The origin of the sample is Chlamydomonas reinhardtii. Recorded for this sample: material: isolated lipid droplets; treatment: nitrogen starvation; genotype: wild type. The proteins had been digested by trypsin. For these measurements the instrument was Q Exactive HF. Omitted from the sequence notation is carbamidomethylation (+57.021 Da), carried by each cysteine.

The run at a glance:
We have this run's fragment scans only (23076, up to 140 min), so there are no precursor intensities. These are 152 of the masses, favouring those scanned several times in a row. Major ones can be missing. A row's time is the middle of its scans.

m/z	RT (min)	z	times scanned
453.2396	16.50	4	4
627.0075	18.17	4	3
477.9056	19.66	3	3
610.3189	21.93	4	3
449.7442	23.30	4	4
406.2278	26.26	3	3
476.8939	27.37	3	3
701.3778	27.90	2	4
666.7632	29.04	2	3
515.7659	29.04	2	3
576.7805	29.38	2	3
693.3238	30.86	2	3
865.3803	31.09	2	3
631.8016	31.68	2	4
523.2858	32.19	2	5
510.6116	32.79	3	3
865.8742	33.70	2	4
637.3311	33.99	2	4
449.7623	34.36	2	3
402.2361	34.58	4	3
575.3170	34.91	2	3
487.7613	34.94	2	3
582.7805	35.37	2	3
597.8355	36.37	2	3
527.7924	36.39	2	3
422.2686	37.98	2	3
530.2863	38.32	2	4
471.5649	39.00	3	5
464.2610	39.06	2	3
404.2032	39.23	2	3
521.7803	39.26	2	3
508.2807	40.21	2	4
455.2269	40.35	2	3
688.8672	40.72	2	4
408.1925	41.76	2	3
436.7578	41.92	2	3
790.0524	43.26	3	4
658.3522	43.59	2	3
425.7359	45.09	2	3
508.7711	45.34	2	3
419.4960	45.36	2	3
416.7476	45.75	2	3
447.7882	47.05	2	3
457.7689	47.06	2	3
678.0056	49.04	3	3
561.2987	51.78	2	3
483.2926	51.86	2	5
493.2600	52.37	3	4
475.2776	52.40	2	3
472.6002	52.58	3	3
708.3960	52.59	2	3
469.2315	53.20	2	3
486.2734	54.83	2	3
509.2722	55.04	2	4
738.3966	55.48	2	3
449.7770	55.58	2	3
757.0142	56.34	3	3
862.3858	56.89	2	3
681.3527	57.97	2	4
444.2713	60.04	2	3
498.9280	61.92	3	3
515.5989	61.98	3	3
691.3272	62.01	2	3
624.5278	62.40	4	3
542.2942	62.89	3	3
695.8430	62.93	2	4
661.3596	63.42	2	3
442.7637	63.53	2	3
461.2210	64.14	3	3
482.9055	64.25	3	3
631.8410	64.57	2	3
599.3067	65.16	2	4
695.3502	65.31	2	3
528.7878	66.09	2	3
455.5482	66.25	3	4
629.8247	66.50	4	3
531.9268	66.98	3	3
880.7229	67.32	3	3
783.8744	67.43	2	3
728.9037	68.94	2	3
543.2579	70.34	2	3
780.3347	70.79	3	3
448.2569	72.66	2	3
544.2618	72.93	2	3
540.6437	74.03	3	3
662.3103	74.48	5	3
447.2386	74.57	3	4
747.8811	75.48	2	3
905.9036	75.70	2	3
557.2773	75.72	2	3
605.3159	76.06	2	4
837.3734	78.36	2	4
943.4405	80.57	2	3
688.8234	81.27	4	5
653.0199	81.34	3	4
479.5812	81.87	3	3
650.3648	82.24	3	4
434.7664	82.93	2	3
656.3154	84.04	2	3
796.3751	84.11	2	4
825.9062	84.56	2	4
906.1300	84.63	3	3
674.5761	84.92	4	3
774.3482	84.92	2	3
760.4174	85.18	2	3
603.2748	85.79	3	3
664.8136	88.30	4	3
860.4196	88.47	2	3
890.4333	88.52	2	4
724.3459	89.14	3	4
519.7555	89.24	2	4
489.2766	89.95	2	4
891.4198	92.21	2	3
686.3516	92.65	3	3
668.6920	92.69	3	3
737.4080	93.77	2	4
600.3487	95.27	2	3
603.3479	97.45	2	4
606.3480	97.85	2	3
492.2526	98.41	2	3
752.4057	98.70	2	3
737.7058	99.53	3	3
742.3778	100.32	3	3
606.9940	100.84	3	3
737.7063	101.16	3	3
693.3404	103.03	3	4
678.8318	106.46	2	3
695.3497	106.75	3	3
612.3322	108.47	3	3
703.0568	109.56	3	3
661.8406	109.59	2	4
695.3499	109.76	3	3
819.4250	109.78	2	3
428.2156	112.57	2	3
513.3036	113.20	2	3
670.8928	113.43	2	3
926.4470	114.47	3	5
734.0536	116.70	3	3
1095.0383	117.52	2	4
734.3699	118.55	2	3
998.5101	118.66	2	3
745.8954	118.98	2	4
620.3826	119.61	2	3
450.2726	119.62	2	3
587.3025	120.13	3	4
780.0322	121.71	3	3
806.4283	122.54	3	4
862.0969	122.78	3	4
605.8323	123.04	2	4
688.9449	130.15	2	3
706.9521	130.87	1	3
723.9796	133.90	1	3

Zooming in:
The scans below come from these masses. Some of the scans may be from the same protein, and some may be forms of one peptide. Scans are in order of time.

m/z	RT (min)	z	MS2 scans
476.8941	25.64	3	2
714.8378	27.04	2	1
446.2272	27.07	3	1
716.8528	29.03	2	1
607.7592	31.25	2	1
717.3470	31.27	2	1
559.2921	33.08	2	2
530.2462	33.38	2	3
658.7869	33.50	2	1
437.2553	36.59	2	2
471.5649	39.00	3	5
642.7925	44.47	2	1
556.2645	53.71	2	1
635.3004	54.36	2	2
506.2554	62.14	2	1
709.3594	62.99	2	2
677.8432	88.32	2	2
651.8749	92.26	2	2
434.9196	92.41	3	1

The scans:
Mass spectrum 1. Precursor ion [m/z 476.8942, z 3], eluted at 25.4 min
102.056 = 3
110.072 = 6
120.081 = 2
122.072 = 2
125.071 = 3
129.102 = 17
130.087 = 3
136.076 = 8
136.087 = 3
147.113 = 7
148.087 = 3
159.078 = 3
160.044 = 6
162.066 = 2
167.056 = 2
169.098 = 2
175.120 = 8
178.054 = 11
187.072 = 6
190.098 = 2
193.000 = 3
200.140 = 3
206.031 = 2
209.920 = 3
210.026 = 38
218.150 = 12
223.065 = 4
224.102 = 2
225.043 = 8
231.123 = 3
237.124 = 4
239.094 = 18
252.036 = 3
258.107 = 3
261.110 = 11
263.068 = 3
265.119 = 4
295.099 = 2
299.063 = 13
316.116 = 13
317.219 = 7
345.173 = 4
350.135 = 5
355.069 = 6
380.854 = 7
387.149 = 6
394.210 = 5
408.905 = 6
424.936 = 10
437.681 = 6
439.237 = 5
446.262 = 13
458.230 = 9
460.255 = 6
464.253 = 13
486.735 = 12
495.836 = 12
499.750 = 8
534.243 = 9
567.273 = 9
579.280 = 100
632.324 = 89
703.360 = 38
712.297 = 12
Fragment annotation: 579.280: b5 | 632.324: y6 | 703.360: y7 | 129.102: y1-H2O | 464.253: b4 | 316.116: internal-GEE | 446.262: y4 | 218.150: y2 | 136.076: immonium Y | 147.113: y1 | 317.219: y3 | 187.072: internal-AD | 387.149: internal-AGEE | 350.135: internal-YAD | 237.124: internal-TY-CO | 265.119: internal-TY | 263.068: internal-DM[Oxidation] | 130.087: y1-NH3 | 102.056: immonium E | 200.140: y2-H2O | 159.078: internal-AD-CO | 258.107: internal-AGE
Proposed peptides:
- KTYADM[Oxidation]AGEEVAK | 99%

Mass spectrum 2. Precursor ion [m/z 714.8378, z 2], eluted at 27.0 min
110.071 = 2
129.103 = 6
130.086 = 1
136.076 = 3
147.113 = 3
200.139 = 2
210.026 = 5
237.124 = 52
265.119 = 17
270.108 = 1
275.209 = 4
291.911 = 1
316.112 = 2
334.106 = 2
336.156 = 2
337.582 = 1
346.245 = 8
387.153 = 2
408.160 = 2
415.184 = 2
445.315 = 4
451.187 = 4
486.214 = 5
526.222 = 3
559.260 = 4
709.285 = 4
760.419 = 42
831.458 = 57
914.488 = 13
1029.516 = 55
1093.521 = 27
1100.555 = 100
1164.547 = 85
Fragment annotation: 1100.555: y11-CH4SO | 1164.547: y11 | 831.458: y8 | 1029.516: y10-CH4SO | 237.124: a2 | 760.419: y7 | 1093.521: y10 | 265.119: b2 | 346.245: y3 | 129.103: y1-H2O | 275.209: y2 | 445.315: y4 | 451.187: b4 | 147.113: y1 | 136.076: immonium Y | 334.106: internal-ADM[Oxidation] | 387.153: internal-AGEE | 415.184: internal-GEEV | 200.139: internal-AK | 316.112: internal-GEE | 336.156: b3 | 130.086: y1-NH3
Proposed peptides:
- TYADM[Oxidation]AGEEVAKK | 99%

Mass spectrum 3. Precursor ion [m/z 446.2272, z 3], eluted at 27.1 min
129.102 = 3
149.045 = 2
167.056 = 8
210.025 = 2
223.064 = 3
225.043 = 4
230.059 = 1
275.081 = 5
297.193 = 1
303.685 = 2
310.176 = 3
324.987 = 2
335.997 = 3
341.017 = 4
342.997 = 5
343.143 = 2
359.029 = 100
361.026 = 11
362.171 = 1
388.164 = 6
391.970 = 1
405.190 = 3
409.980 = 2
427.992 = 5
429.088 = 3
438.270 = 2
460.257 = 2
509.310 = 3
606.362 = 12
Fragment annotation: 606.362: y5 | 388.164: b3 | 275.081: b2 | 509.310: y4 | 310.176: y2 | 129.102: y1-H2O | 303.685: y5²⁺ | 438.270: y3
Proposed peptides:
- CNIQTNPAKYK | 99%

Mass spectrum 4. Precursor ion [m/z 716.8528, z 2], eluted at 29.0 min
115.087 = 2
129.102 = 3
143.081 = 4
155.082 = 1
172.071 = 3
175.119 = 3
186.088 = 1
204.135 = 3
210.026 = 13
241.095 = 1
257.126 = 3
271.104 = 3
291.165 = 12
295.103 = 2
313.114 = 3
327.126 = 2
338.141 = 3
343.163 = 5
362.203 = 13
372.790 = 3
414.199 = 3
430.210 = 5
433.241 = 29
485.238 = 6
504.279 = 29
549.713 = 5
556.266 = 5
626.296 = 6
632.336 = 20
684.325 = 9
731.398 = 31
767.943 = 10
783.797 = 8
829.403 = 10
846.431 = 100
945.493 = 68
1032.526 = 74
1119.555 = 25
Fragment annotation: 846.431: y9 | 1032.526: y11 | 945.493: y10 | 731.398: y8 | 433.241: y5 | 504.279: y6 | 1119.555: y12 | 632.336: y7 | 362.203: y4 | 291.165: y3 | 829.403: y9-NH3 | 343.163: internal-DVQ | 143.081: b2 | 414.199: internal-DVQA | 129.102: y1-H2O | 172.071: internal-NG | 257.126: b3 | 204.135: y2 | 115.087: a2 | 186.088: internal-AN
Proposed peptides:
- AANGSSVDVQAAASGK | 99%

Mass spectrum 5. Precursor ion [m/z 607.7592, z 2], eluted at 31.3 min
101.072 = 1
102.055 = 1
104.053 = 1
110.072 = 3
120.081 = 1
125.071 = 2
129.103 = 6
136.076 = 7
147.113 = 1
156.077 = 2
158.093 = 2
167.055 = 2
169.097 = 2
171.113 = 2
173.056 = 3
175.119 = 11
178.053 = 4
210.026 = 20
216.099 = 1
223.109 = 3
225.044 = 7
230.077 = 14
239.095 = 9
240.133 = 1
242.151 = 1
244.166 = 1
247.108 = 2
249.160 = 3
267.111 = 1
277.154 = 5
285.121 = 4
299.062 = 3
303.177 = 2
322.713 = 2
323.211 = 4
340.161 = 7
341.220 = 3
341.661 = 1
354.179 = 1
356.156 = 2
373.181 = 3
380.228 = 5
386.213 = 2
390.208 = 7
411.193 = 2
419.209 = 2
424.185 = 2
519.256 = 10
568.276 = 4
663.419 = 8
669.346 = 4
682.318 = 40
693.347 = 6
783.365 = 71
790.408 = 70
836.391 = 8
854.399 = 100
Fragment annotation: 854.399: y7 | 783.365: y6 | 682.318: y5 | 230.077: b3 | 175.119: y1 | 519.256: y4 | 836.391: y7-H2O | 390.208: y3 | 136.076: immonium Y | 173.056: b2 | 373.181: y3-NH3 | 158.093: y1-NH3 | 341.661: y5²⁺ | 104.053: immonium M | 102.055: immonium E | 216.099: internal-NT
Proposed peptides:
- DGGMATYENTR | 99%

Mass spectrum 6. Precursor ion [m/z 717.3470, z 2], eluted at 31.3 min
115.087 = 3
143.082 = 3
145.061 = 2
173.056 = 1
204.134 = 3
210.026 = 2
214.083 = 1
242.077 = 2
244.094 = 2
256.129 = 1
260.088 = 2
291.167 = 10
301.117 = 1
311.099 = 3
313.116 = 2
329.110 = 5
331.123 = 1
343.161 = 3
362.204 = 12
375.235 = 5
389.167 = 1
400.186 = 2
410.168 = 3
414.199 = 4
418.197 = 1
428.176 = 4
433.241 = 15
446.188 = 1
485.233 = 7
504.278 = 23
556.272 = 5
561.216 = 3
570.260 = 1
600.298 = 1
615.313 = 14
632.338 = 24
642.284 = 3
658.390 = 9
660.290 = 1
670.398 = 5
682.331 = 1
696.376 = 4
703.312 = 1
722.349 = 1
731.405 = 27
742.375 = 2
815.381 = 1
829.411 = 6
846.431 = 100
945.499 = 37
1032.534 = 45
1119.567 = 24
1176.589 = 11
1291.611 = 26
Relative to scan 4, the neutral mass is about 0.99 Da heavier. The peaks in common include that scan's y5, y6, y7, y8, y9, y10, y11 and y12.
Fragment annotation: 846.431: y9 | 1032.534: y11 | 945.499: y10 | 731.405: y8 | 1291.611: y14 | 632.338: y7 | 1119.567: y12 | 504.278: y6 | 433.241: y5 | 615.313: y7-NH3 | 362.204: y4 | 1176.589: y13 | 291.167: y3 | 829.411: y9-NH3 | 414.199: internal-DVQA | 204.134: y2 | 143.082: b2 | 343.161: internal-DVQ | 115.087: a2 | 260.088: internal-N[Deamidated]GS | 244.094: internal-AN[Deamidated]G | 145.061: internal-GS | 242.077: internal-N[Deamidated]GS-H2O | 389.167: internal-SSVD | 331.123: internal-AN[Deamidated]GS | 173.056: internal-N[Deamidated]G
Proposed peptides:
- AAN[Deamidated]GSSVDVQAAASGK | 99%

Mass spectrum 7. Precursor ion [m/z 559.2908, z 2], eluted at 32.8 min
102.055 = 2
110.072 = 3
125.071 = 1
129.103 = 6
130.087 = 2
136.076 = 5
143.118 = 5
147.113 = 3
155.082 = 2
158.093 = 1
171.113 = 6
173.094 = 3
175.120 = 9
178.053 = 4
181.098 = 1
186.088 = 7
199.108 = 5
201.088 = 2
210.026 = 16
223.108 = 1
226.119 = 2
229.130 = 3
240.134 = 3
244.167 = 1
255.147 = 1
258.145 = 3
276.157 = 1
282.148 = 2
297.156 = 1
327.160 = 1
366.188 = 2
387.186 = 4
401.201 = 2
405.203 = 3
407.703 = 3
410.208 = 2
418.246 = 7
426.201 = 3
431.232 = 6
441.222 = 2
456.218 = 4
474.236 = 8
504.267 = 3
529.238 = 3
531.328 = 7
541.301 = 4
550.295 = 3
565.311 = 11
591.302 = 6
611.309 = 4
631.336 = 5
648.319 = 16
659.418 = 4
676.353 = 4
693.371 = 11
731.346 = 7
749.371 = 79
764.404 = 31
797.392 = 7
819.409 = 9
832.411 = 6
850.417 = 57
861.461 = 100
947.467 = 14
Fragment annotation: 749.371: y7 | 850.417: y8 | 648.319: y6 | 947.467: y9 | 474.236: y9²⁺ | 832.411: y8-H2O | 129.103: y1-H2O | 171.113: b2 | 591.302: y5 | 143.118: a2 | 199.108: internal-PT | 387.186: y3-H2O | 405.203: y3 | 258.145: y2-H2O | 147.113: y1 | 504.267: y4 | 550.295: prec-H2O²⁺ | 102.055: immonium E | 366.188: y7-H2O²⁺ | 130.087: y1-NH3 | 276.157: y2 | 181.098: internal-PT-H2O
Proposed peptides:
- GLPTTGSVEEK | 99%

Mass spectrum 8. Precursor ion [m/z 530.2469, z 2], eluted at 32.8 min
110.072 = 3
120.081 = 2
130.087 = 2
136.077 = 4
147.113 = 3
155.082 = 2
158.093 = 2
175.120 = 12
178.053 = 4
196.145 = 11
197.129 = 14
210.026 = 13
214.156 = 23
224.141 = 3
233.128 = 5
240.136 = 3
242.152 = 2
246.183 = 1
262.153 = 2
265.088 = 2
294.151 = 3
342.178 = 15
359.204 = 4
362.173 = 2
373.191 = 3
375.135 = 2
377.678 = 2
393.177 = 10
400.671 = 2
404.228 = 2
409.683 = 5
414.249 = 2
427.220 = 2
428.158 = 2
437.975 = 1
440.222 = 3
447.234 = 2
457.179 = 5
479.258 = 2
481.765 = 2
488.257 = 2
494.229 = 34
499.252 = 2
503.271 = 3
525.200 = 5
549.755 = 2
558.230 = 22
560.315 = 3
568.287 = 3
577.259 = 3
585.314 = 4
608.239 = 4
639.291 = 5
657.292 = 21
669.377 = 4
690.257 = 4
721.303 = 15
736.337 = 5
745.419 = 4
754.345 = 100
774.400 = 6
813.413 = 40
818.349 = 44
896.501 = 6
Fragment annotation: 754.345: y6-CH4SO | 818.349: y6 | 494.229: y4-CH4SO | 214.156: a2 | 558.230: y4 | 657.292: y5-CH4SO | 721.303: y5 | 409.683: y6²⁺ | 457.179: y3 | 136.077: immonium Y | 585.314: b5-H2O | 147.113: y1 | 294.151: y2 | 224.141: b2-H2O | 242.152: b2 | 377.678: y6-CH4SO²⁺ | 362.173: internal-PYT | 130.087: y1-NH3 | 400.671: y6-H2O²⁺
Proposed peptides:
- QIPYTM[Dioxidation]M[Oxidation]K | 90%

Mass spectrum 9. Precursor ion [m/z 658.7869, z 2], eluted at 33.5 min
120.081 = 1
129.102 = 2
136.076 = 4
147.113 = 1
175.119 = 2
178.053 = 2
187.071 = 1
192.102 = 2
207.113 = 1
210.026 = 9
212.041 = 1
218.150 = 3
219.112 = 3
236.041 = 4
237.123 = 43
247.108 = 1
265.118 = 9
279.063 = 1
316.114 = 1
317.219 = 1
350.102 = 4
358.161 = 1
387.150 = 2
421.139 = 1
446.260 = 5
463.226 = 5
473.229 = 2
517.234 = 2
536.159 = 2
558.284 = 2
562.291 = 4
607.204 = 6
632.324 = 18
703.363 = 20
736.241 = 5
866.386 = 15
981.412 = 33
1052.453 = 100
Against scan 1, the neutral mass is about 112.10 Da lighter. Recurring here: scan 1's y1, y2, y3, y4, y6 and y7.
Fragment annotation: 1052.453: y10 | 237.123: a2 | 981.412: y9 | 703.363: y7 | 632.324: y6 | 866.386: y8 | 265.118: b2 | 446.260: y4 | 350.102: internal-ADM[Dioxidation] | 136.076: immonium Y | 218.150: y2 | 387.150: internal-AGEE | 558.284: y5-NH3 | 129.102: y1-H2O | 316.114: internal-GEE | 421.139: internal-ADM[Dioxidation]A | 147.113: y1 | 317.219: y3 | 279.063: internal-DM[Dioxidation] | 358.161: internal-EEV | 187.071: internal-AD | 247.108: b2-H2O
Proposed peptides:
- TYADM[Dioxidation]AGEEVAK | 90%

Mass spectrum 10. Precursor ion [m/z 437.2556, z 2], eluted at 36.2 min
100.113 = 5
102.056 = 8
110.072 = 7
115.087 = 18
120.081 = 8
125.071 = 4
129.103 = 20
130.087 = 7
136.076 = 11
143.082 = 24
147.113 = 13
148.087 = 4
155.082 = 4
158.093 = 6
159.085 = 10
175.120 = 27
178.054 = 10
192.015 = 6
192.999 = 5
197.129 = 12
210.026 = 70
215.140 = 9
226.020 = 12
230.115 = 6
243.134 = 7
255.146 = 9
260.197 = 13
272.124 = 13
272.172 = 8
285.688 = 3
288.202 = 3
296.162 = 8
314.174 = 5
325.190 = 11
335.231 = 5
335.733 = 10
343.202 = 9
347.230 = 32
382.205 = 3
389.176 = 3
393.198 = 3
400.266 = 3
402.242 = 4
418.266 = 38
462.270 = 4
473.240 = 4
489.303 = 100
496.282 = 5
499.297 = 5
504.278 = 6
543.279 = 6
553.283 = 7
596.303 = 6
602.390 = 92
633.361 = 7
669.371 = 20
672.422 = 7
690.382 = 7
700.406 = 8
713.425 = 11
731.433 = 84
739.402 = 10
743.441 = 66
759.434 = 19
Fragment annotation: 489.303: y5 | 602.390: y6 | 731.433: y7 | 418.266: y4 | 347.230: y3 | 143.082: b2 | 129.103: y1-H2O | 115.087: a2 | 272.124: b3 | 147.113: y1 | 260.197: y2 | 713.425: y7-H2O | 215.140: internal-EI-CO | 102.056: immonium E | 296.162: internal-AEI-H2O | 130.087: y1-NH3 | 243.134: internal-EI | 596.303: b7-H2O | 230.115: internal-AAS | 314.174: internal-AEI | 125.071: b2-H2O
Proposed peptides:
- AAEIAASLK | 99%

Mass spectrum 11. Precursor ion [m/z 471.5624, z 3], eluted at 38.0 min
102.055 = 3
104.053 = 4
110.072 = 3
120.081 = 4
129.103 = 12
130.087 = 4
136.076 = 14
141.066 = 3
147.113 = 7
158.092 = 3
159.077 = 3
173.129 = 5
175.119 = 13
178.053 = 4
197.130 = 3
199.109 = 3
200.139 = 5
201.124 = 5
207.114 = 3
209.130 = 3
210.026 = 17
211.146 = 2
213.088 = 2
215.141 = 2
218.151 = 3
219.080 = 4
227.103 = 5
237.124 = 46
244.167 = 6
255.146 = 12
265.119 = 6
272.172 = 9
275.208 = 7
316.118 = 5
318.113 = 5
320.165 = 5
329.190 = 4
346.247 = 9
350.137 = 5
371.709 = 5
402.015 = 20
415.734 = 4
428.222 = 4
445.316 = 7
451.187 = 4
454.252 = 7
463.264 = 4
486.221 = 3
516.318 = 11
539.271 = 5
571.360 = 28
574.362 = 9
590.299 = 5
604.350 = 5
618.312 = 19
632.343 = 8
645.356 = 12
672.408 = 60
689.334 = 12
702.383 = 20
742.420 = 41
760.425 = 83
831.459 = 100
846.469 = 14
Against scan 2, the neutral mass is about 16.00 Da lighter. Recurring here: that scan's b2, b4, y1, y2, y3, y4, y7 and y8.
Fragment annotation: 831.459: y8 | 760.425: y7 | 237.124: a2 | 742.420: y7-H2O | 136.076: immonium Y | 129.103: y1-H2O | 346.247: y3 | 574.362: y5 | 445.316: y4 | 275.208: y2 | 147.113: y1 | 265.119: b2 | 318.113: internal-ADM | 200.139: internal-AK | 316.118: internal-GEE | 371.709: y7-H2O²⁺ | 350.137: internal-YAD | 539.271: y10²⁺ | 104.053: immonium M | 130.087: y1-NH3 | 451.187: b4 | 102.055: immonium E
Proposed peptides:
- TYADMAGEEVAKK | 99%

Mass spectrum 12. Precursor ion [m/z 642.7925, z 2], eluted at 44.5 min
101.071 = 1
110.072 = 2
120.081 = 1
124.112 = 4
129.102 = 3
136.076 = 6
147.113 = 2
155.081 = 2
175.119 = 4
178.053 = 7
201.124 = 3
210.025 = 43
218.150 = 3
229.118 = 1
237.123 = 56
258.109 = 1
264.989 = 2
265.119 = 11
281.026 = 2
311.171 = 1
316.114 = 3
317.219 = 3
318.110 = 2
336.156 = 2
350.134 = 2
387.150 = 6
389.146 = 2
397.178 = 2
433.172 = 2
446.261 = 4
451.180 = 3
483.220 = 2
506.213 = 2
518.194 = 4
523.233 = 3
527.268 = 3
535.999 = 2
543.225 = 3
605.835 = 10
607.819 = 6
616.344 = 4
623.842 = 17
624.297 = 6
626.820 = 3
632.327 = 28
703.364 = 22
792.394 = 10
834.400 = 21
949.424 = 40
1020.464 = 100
Compared with scan 9, this peptide measures about 31.99 Da lighter. Recurring here: scan 9's b2, y1, y2, y3, y4, y6 and y7. Moved by the same mass: that scan's y8 to 834.400, y9 to 949.424, y10 to 1020.464.
Fragment annotation: 1020.464: y10 | 237.123: a2 | 949.424: y9 | 632.327: y6 | 703.364: y7 | 834.400: y8 | 265.119: b2 | 136.076: immonium Y | 387.150: internal-AGEE | 446.261: y4 | 317.219: y3 | 129.102: y1-H2O | 201.124: y2-NH3 | 316.114: internal-GEE | 218.150: y2 | 451.180: b4 | 147.113: y1 | 350.134: internal-YAD | 318.110: internal-ADM | 433.172: b4-H2O | 336.156: b3 | 389.146: internal-ADMA | 229.118: internal-EV | 258.109: internal-AGE
Proposed peptides:
- TYADMAGEEVAK | 99%

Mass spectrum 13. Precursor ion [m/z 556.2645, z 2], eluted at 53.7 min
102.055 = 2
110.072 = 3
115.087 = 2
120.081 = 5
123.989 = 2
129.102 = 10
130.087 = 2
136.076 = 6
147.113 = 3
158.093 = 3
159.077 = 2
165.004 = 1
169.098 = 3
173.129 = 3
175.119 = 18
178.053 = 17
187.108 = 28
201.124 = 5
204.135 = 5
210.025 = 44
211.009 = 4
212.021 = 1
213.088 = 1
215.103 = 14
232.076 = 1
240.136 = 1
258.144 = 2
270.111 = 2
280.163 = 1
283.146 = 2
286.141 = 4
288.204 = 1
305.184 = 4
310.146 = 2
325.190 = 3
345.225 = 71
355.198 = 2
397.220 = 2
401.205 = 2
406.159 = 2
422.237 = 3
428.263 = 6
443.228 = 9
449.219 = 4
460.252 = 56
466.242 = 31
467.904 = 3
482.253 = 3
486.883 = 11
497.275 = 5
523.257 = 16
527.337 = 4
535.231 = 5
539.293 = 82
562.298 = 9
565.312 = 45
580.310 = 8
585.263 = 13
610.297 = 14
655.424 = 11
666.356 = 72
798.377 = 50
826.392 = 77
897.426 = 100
Fragment annotation: 897.426: y8 | 826.392: y7 | 666.356: y6 | 565.312: y5 | 466.242: y4 | 187.108: a2 | 175.119: y1 | 215.103: b2 | 120.081: immonium F | 201.124: internal-TV | 286.141: b3 | 449.219: y8²⁺ | 158.093: y1-NH3 | 173.129: internal-TV-CO | 258.144: a3 | 232.076: internal-AC
Proposed peptides:
- DVACTVGSFR | 99%

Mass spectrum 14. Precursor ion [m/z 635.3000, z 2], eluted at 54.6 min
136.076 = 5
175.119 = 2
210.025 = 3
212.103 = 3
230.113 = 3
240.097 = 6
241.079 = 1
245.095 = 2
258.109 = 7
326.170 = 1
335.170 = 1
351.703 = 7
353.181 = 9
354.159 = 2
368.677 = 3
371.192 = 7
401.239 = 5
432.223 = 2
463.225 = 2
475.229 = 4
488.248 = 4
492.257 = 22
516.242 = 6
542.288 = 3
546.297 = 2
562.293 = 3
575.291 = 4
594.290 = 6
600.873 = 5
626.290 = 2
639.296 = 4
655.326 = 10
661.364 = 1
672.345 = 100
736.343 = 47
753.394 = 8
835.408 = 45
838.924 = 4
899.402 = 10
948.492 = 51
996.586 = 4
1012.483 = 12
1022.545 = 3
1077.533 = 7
Fragment annotation: 672.345: y6-CH4SO | 948.492: y8-CH4SO | 736.343: y6 | 835.408: y7-CH4SO | 492.257: y4 | 1012.483: y8 | 899.402: y7 | 353.181: b3-H2O | 1077.533: y9-CH4SO | 371.192: b3 | 258.109: b2 | 240.097: b2-H2O | 516.242: b4-H2O | 136.076: immonium Y | 475.229: y4-NH3 | 575.291: y5-CH4SO | 639.296: y5 | 368.677: y6²⁺ | 230.113: a2 | 626.290: prec-H2O²⁺ | 175.119: y1 | 241.079: b2-NH3
Proposed peptides:
- QELYPM[Oxidation]PYGR | 99%

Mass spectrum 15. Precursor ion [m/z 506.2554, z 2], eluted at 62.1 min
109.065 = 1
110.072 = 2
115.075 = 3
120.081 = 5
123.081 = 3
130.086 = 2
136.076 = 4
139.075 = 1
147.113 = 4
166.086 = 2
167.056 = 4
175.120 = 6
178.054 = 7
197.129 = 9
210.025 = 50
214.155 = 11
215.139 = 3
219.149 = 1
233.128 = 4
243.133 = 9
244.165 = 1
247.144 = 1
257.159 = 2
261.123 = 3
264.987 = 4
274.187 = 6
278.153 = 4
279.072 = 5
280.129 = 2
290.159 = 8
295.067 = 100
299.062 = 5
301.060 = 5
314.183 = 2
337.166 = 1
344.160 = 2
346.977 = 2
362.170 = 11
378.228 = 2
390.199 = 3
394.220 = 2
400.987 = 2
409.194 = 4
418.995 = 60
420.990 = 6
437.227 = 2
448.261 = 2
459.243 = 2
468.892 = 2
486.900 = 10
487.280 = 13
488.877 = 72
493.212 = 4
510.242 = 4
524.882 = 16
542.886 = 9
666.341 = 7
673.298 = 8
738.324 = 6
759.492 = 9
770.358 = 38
Relative to scan 8, the neutral mass is about 47.98 Da lighter. Shared peaks include that scan's y1. Shifted by that mass: that scan's y3 to 409.194, y4 to 510.242, y6 to 770.358.
Fragment annotation: 770.358: y6 | 214.155: a2 | 673.298: y5 | 136.076: immonium Y | 510.242: y4 | 409.194: y3 | 278.153: y2 | 493.212: y4-NH3 | 147.113: y1 | 130.086: y1-NH3
Proposed peptides:
- QIPYTMMK | 90%

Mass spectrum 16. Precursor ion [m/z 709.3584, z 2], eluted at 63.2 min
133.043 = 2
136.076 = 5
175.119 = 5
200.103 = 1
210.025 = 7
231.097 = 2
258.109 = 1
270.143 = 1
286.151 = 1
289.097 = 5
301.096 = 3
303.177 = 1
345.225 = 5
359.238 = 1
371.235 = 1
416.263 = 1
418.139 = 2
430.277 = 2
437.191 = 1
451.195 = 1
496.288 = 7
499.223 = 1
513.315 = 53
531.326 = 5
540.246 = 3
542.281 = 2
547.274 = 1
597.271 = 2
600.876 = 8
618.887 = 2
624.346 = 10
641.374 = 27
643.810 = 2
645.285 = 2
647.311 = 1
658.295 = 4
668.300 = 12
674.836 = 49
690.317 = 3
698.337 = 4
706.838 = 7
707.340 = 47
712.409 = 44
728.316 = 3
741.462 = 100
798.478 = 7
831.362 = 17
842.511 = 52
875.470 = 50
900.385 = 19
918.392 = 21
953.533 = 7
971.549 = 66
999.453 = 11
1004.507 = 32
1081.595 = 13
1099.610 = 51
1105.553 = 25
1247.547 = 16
Fragment annotation: 741.462: y7 | 971.549: y9 | 513.315: y5-H2O | 842.511: y8 | 1099.610: y10 | 1081.595: y10-H2O | 953.533: y9-H2O | 531.326: y5 | 175.119: y1 | 289.097: internal-CQ | 301.096: b3-H2O | 133.043: immonium C(cam) | 231.097: internal-ET | 430.277: y4 | 418.139: internal-CQE | 359.238: y3 | 371.235: y7²⁺ | 258.109: internal-QE
Proposed peptides:
- GTCQETPLTAAIR | 99%

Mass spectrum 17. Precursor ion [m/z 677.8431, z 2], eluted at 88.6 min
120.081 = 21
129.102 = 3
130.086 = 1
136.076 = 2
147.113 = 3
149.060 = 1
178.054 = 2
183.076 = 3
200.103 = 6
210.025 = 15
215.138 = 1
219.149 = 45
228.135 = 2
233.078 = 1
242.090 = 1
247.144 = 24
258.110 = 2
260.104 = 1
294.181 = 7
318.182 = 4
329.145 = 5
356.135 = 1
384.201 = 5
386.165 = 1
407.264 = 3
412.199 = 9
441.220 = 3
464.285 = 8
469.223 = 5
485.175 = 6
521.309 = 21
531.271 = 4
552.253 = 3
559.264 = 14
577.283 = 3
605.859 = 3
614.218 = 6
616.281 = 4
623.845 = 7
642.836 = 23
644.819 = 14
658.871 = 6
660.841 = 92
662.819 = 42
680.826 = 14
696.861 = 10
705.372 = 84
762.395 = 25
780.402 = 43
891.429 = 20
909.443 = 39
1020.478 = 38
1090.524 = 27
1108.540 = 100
Fragment annotation: 1108.540: y10 | 219.149: a2 | 780.402: y7 | 909.443: y8 | 1020.478: y9-NH3 | 1090.524: y10-H2O | 247.144: b2 | 521.309: y5 | 120.081: immonium F | 891.429: y8-H2O | 464.285: y4 | 294.181: y2 | 200.103: internal-AQ | 329.145: internal-AQE | 318.182: b3 | 129.102: y1-H2O | 147.113: y1 | 407.264: y3 | 258.110: internal-QE | 228.135: internal-GGL | 260.104: internal-GW[Oxidation] | 386.165: internal-AQEG | 130.086: y1-NH3
Proposed peptides:
- FVAQEGW[Oxidation]GGLFK | 75%

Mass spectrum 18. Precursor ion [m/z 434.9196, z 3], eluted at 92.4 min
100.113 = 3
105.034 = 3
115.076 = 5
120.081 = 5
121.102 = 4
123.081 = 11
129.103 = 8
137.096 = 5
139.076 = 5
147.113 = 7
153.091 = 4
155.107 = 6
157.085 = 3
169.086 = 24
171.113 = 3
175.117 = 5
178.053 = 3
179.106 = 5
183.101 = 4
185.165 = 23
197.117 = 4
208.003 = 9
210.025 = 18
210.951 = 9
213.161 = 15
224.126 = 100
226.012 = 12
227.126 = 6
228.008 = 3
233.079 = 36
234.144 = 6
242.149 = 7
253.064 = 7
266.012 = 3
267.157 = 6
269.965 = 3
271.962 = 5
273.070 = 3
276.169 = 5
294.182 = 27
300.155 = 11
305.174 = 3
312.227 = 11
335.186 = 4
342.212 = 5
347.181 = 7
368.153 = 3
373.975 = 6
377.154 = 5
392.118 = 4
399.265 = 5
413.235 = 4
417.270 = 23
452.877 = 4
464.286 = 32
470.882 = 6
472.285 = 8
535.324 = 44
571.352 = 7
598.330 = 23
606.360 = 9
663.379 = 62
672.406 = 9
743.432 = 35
Fragment annotation: 663.379: y7 | 535.324: y5 | 464.286: y4 | 294.182: y2 | 185.165: a2 | 213.161: b2 | 312.227: b3 | 300.155: internal-VAE | 606.360: y6 | 129.103: y1-H2O | 147.113: y1 | 242.149: internal-AGL | 120.081: immonium F | 276.169: y2-H2O
Proposed peptides:
- VLVAEQGAAGLFK | 99%

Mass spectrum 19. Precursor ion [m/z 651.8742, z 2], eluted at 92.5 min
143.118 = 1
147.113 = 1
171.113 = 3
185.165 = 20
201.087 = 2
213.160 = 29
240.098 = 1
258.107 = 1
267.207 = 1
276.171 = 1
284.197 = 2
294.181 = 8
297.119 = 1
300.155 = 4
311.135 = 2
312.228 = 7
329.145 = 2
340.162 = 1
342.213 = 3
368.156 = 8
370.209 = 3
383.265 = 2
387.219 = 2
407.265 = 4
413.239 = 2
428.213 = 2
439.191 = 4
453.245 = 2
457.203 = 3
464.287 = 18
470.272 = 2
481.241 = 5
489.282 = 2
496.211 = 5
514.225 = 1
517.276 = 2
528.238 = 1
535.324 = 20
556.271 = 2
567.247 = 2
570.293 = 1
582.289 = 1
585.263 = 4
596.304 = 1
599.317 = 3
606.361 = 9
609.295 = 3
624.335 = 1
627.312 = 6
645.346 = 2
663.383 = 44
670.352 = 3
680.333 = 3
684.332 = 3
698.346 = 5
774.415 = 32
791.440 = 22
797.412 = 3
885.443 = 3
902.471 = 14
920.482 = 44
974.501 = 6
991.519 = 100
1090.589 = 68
The same neutral mass as scan 18, in a different charge state and at about the same time. The peaks in common include scan 18's b2, b3, y1, y2, y4, y5, y6 and y7.
Fragment annotation: 991.519: y10 | 1090.589: y11 | 663.383: y7 | 920.482: y9 | 774.415: y8-NH3 | 213.160: b2 | 791.440: y8 | 535.324: y5 | 185.165: a2 | 464.287: y4 | 902.471: y9-H2O | 606.361: y6 | 294.181: y2 | 312.228: b3 | 974.501: y10-NH3 | 300.155: internal-VAE | 407.265: y3 | 171.113: internal-VA | 413.239: internal-LVAE | 284.197: internal-LVA | 329.145: internal-AEQ | 428.213: internal-VAEQ | 201.087: internal-AE | 383.265: b4 | 311.135: internal-AEQ-H2O | 276.171: y2-H2O | 240.098: internal-EQ-H2O | 143.118: internal-VA-CO | 147.113: y1 | 258.107: internal-EQ
Proposed peptides:
- VLVAEQGAAGLFK | 99%

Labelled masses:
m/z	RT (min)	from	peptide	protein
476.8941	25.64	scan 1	KTYADM[Oxidation]AGEEVAK	CR057 protein (Q84X74)
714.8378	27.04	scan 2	TYADM[Oxidation]AGEEVAKK	CR057 protein (Q84X74)
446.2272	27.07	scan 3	CNIQTNPAKYK	CR057 protein (Q84X74)
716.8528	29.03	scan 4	AANGSSVDVQAAASGK	Serine aminopeptidase S33 domain-containing protein (A0A2K3CQ50)
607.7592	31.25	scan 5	DGGMATYENTR	Terpene cyclase/mutase family member (A0A2K3E5J2)
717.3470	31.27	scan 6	AAN[Deamidated]GSSVDVQAAASGK	Serine aminopeptidase S33 domain-containing protein (A0A2K3CQ50)
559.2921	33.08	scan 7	GLPTTGSVEEK	CR057 protein (Q84X74)
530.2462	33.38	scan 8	QIPYTM[Dioxidation]M[Oxidation]K	CR057 protein (Q84X74)
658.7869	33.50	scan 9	TYADM[Dioxidation]AGEEVAK	CR057 protein (Q84X74)
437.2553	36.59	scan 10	AAEIAASLK	Terpene cyclase/mutase family member (A0A2K3E5J2)
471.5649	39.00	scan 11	TYADMAGEEVAKK	CR057 protein (Q84X74)
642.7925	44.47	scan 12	TYADMAGEEVAK	CR057 protein (Q84X74)
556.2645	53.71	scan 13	DVACTVGSFR	Serine aminopeptidase S33 domain-containing protein (A0A2K3CQ50)
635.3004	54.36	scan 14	QELYPM[Oxidation]PYGR	Terpene cyclase/mutase family member (A0A2K3E5J2)
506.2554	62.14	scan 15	QIPYTMMK	CR057 protein (Q84X74)
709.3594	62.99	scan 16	GTCQETPLTAAIR	Terpene cyclase/mutase family member (A0A2K3E5J2)
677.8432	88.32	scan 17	FVAQEGW[Oxidation]GGLFK (uncertain)	CR057 protein (Q84X74), if the peptide is right
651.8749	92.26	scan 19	VLVAEQGAAGLFK	CR057 protein (Q84X74)
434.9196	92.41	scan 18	VLVAEQGAAGLFK	CR057 protein (Q84X74)

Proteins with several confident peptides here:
- Scans 1, 2, 3, 7, 8, 9, 11, 12, 15, 18 and 19: 7 peptides of CR057 protein (CHLRE_03g172300v5, Q84X74). These scans cover residues 88-98, 106-118, 143-156, 224-231 and 339-349 of its 351 residues. Scan 17 may belong here too.
- Scans 4, 6 and 13: 2 peptides of Serine aminopeptidase S33 domain-containing protein (CHLRE_17g718600v5, A0A2K3CQ50). These scans cover residues 6-21 and 297-306 of its 352 residues.
- Scans 5, 10, 14 and 16: 4 peptides of Terpene cyclase/mutase family member (CHLRE_01g011100v5, A0A2K3E5J2). These scans cover residues 276-298, 537-547 and 593-601 of its 774 residues.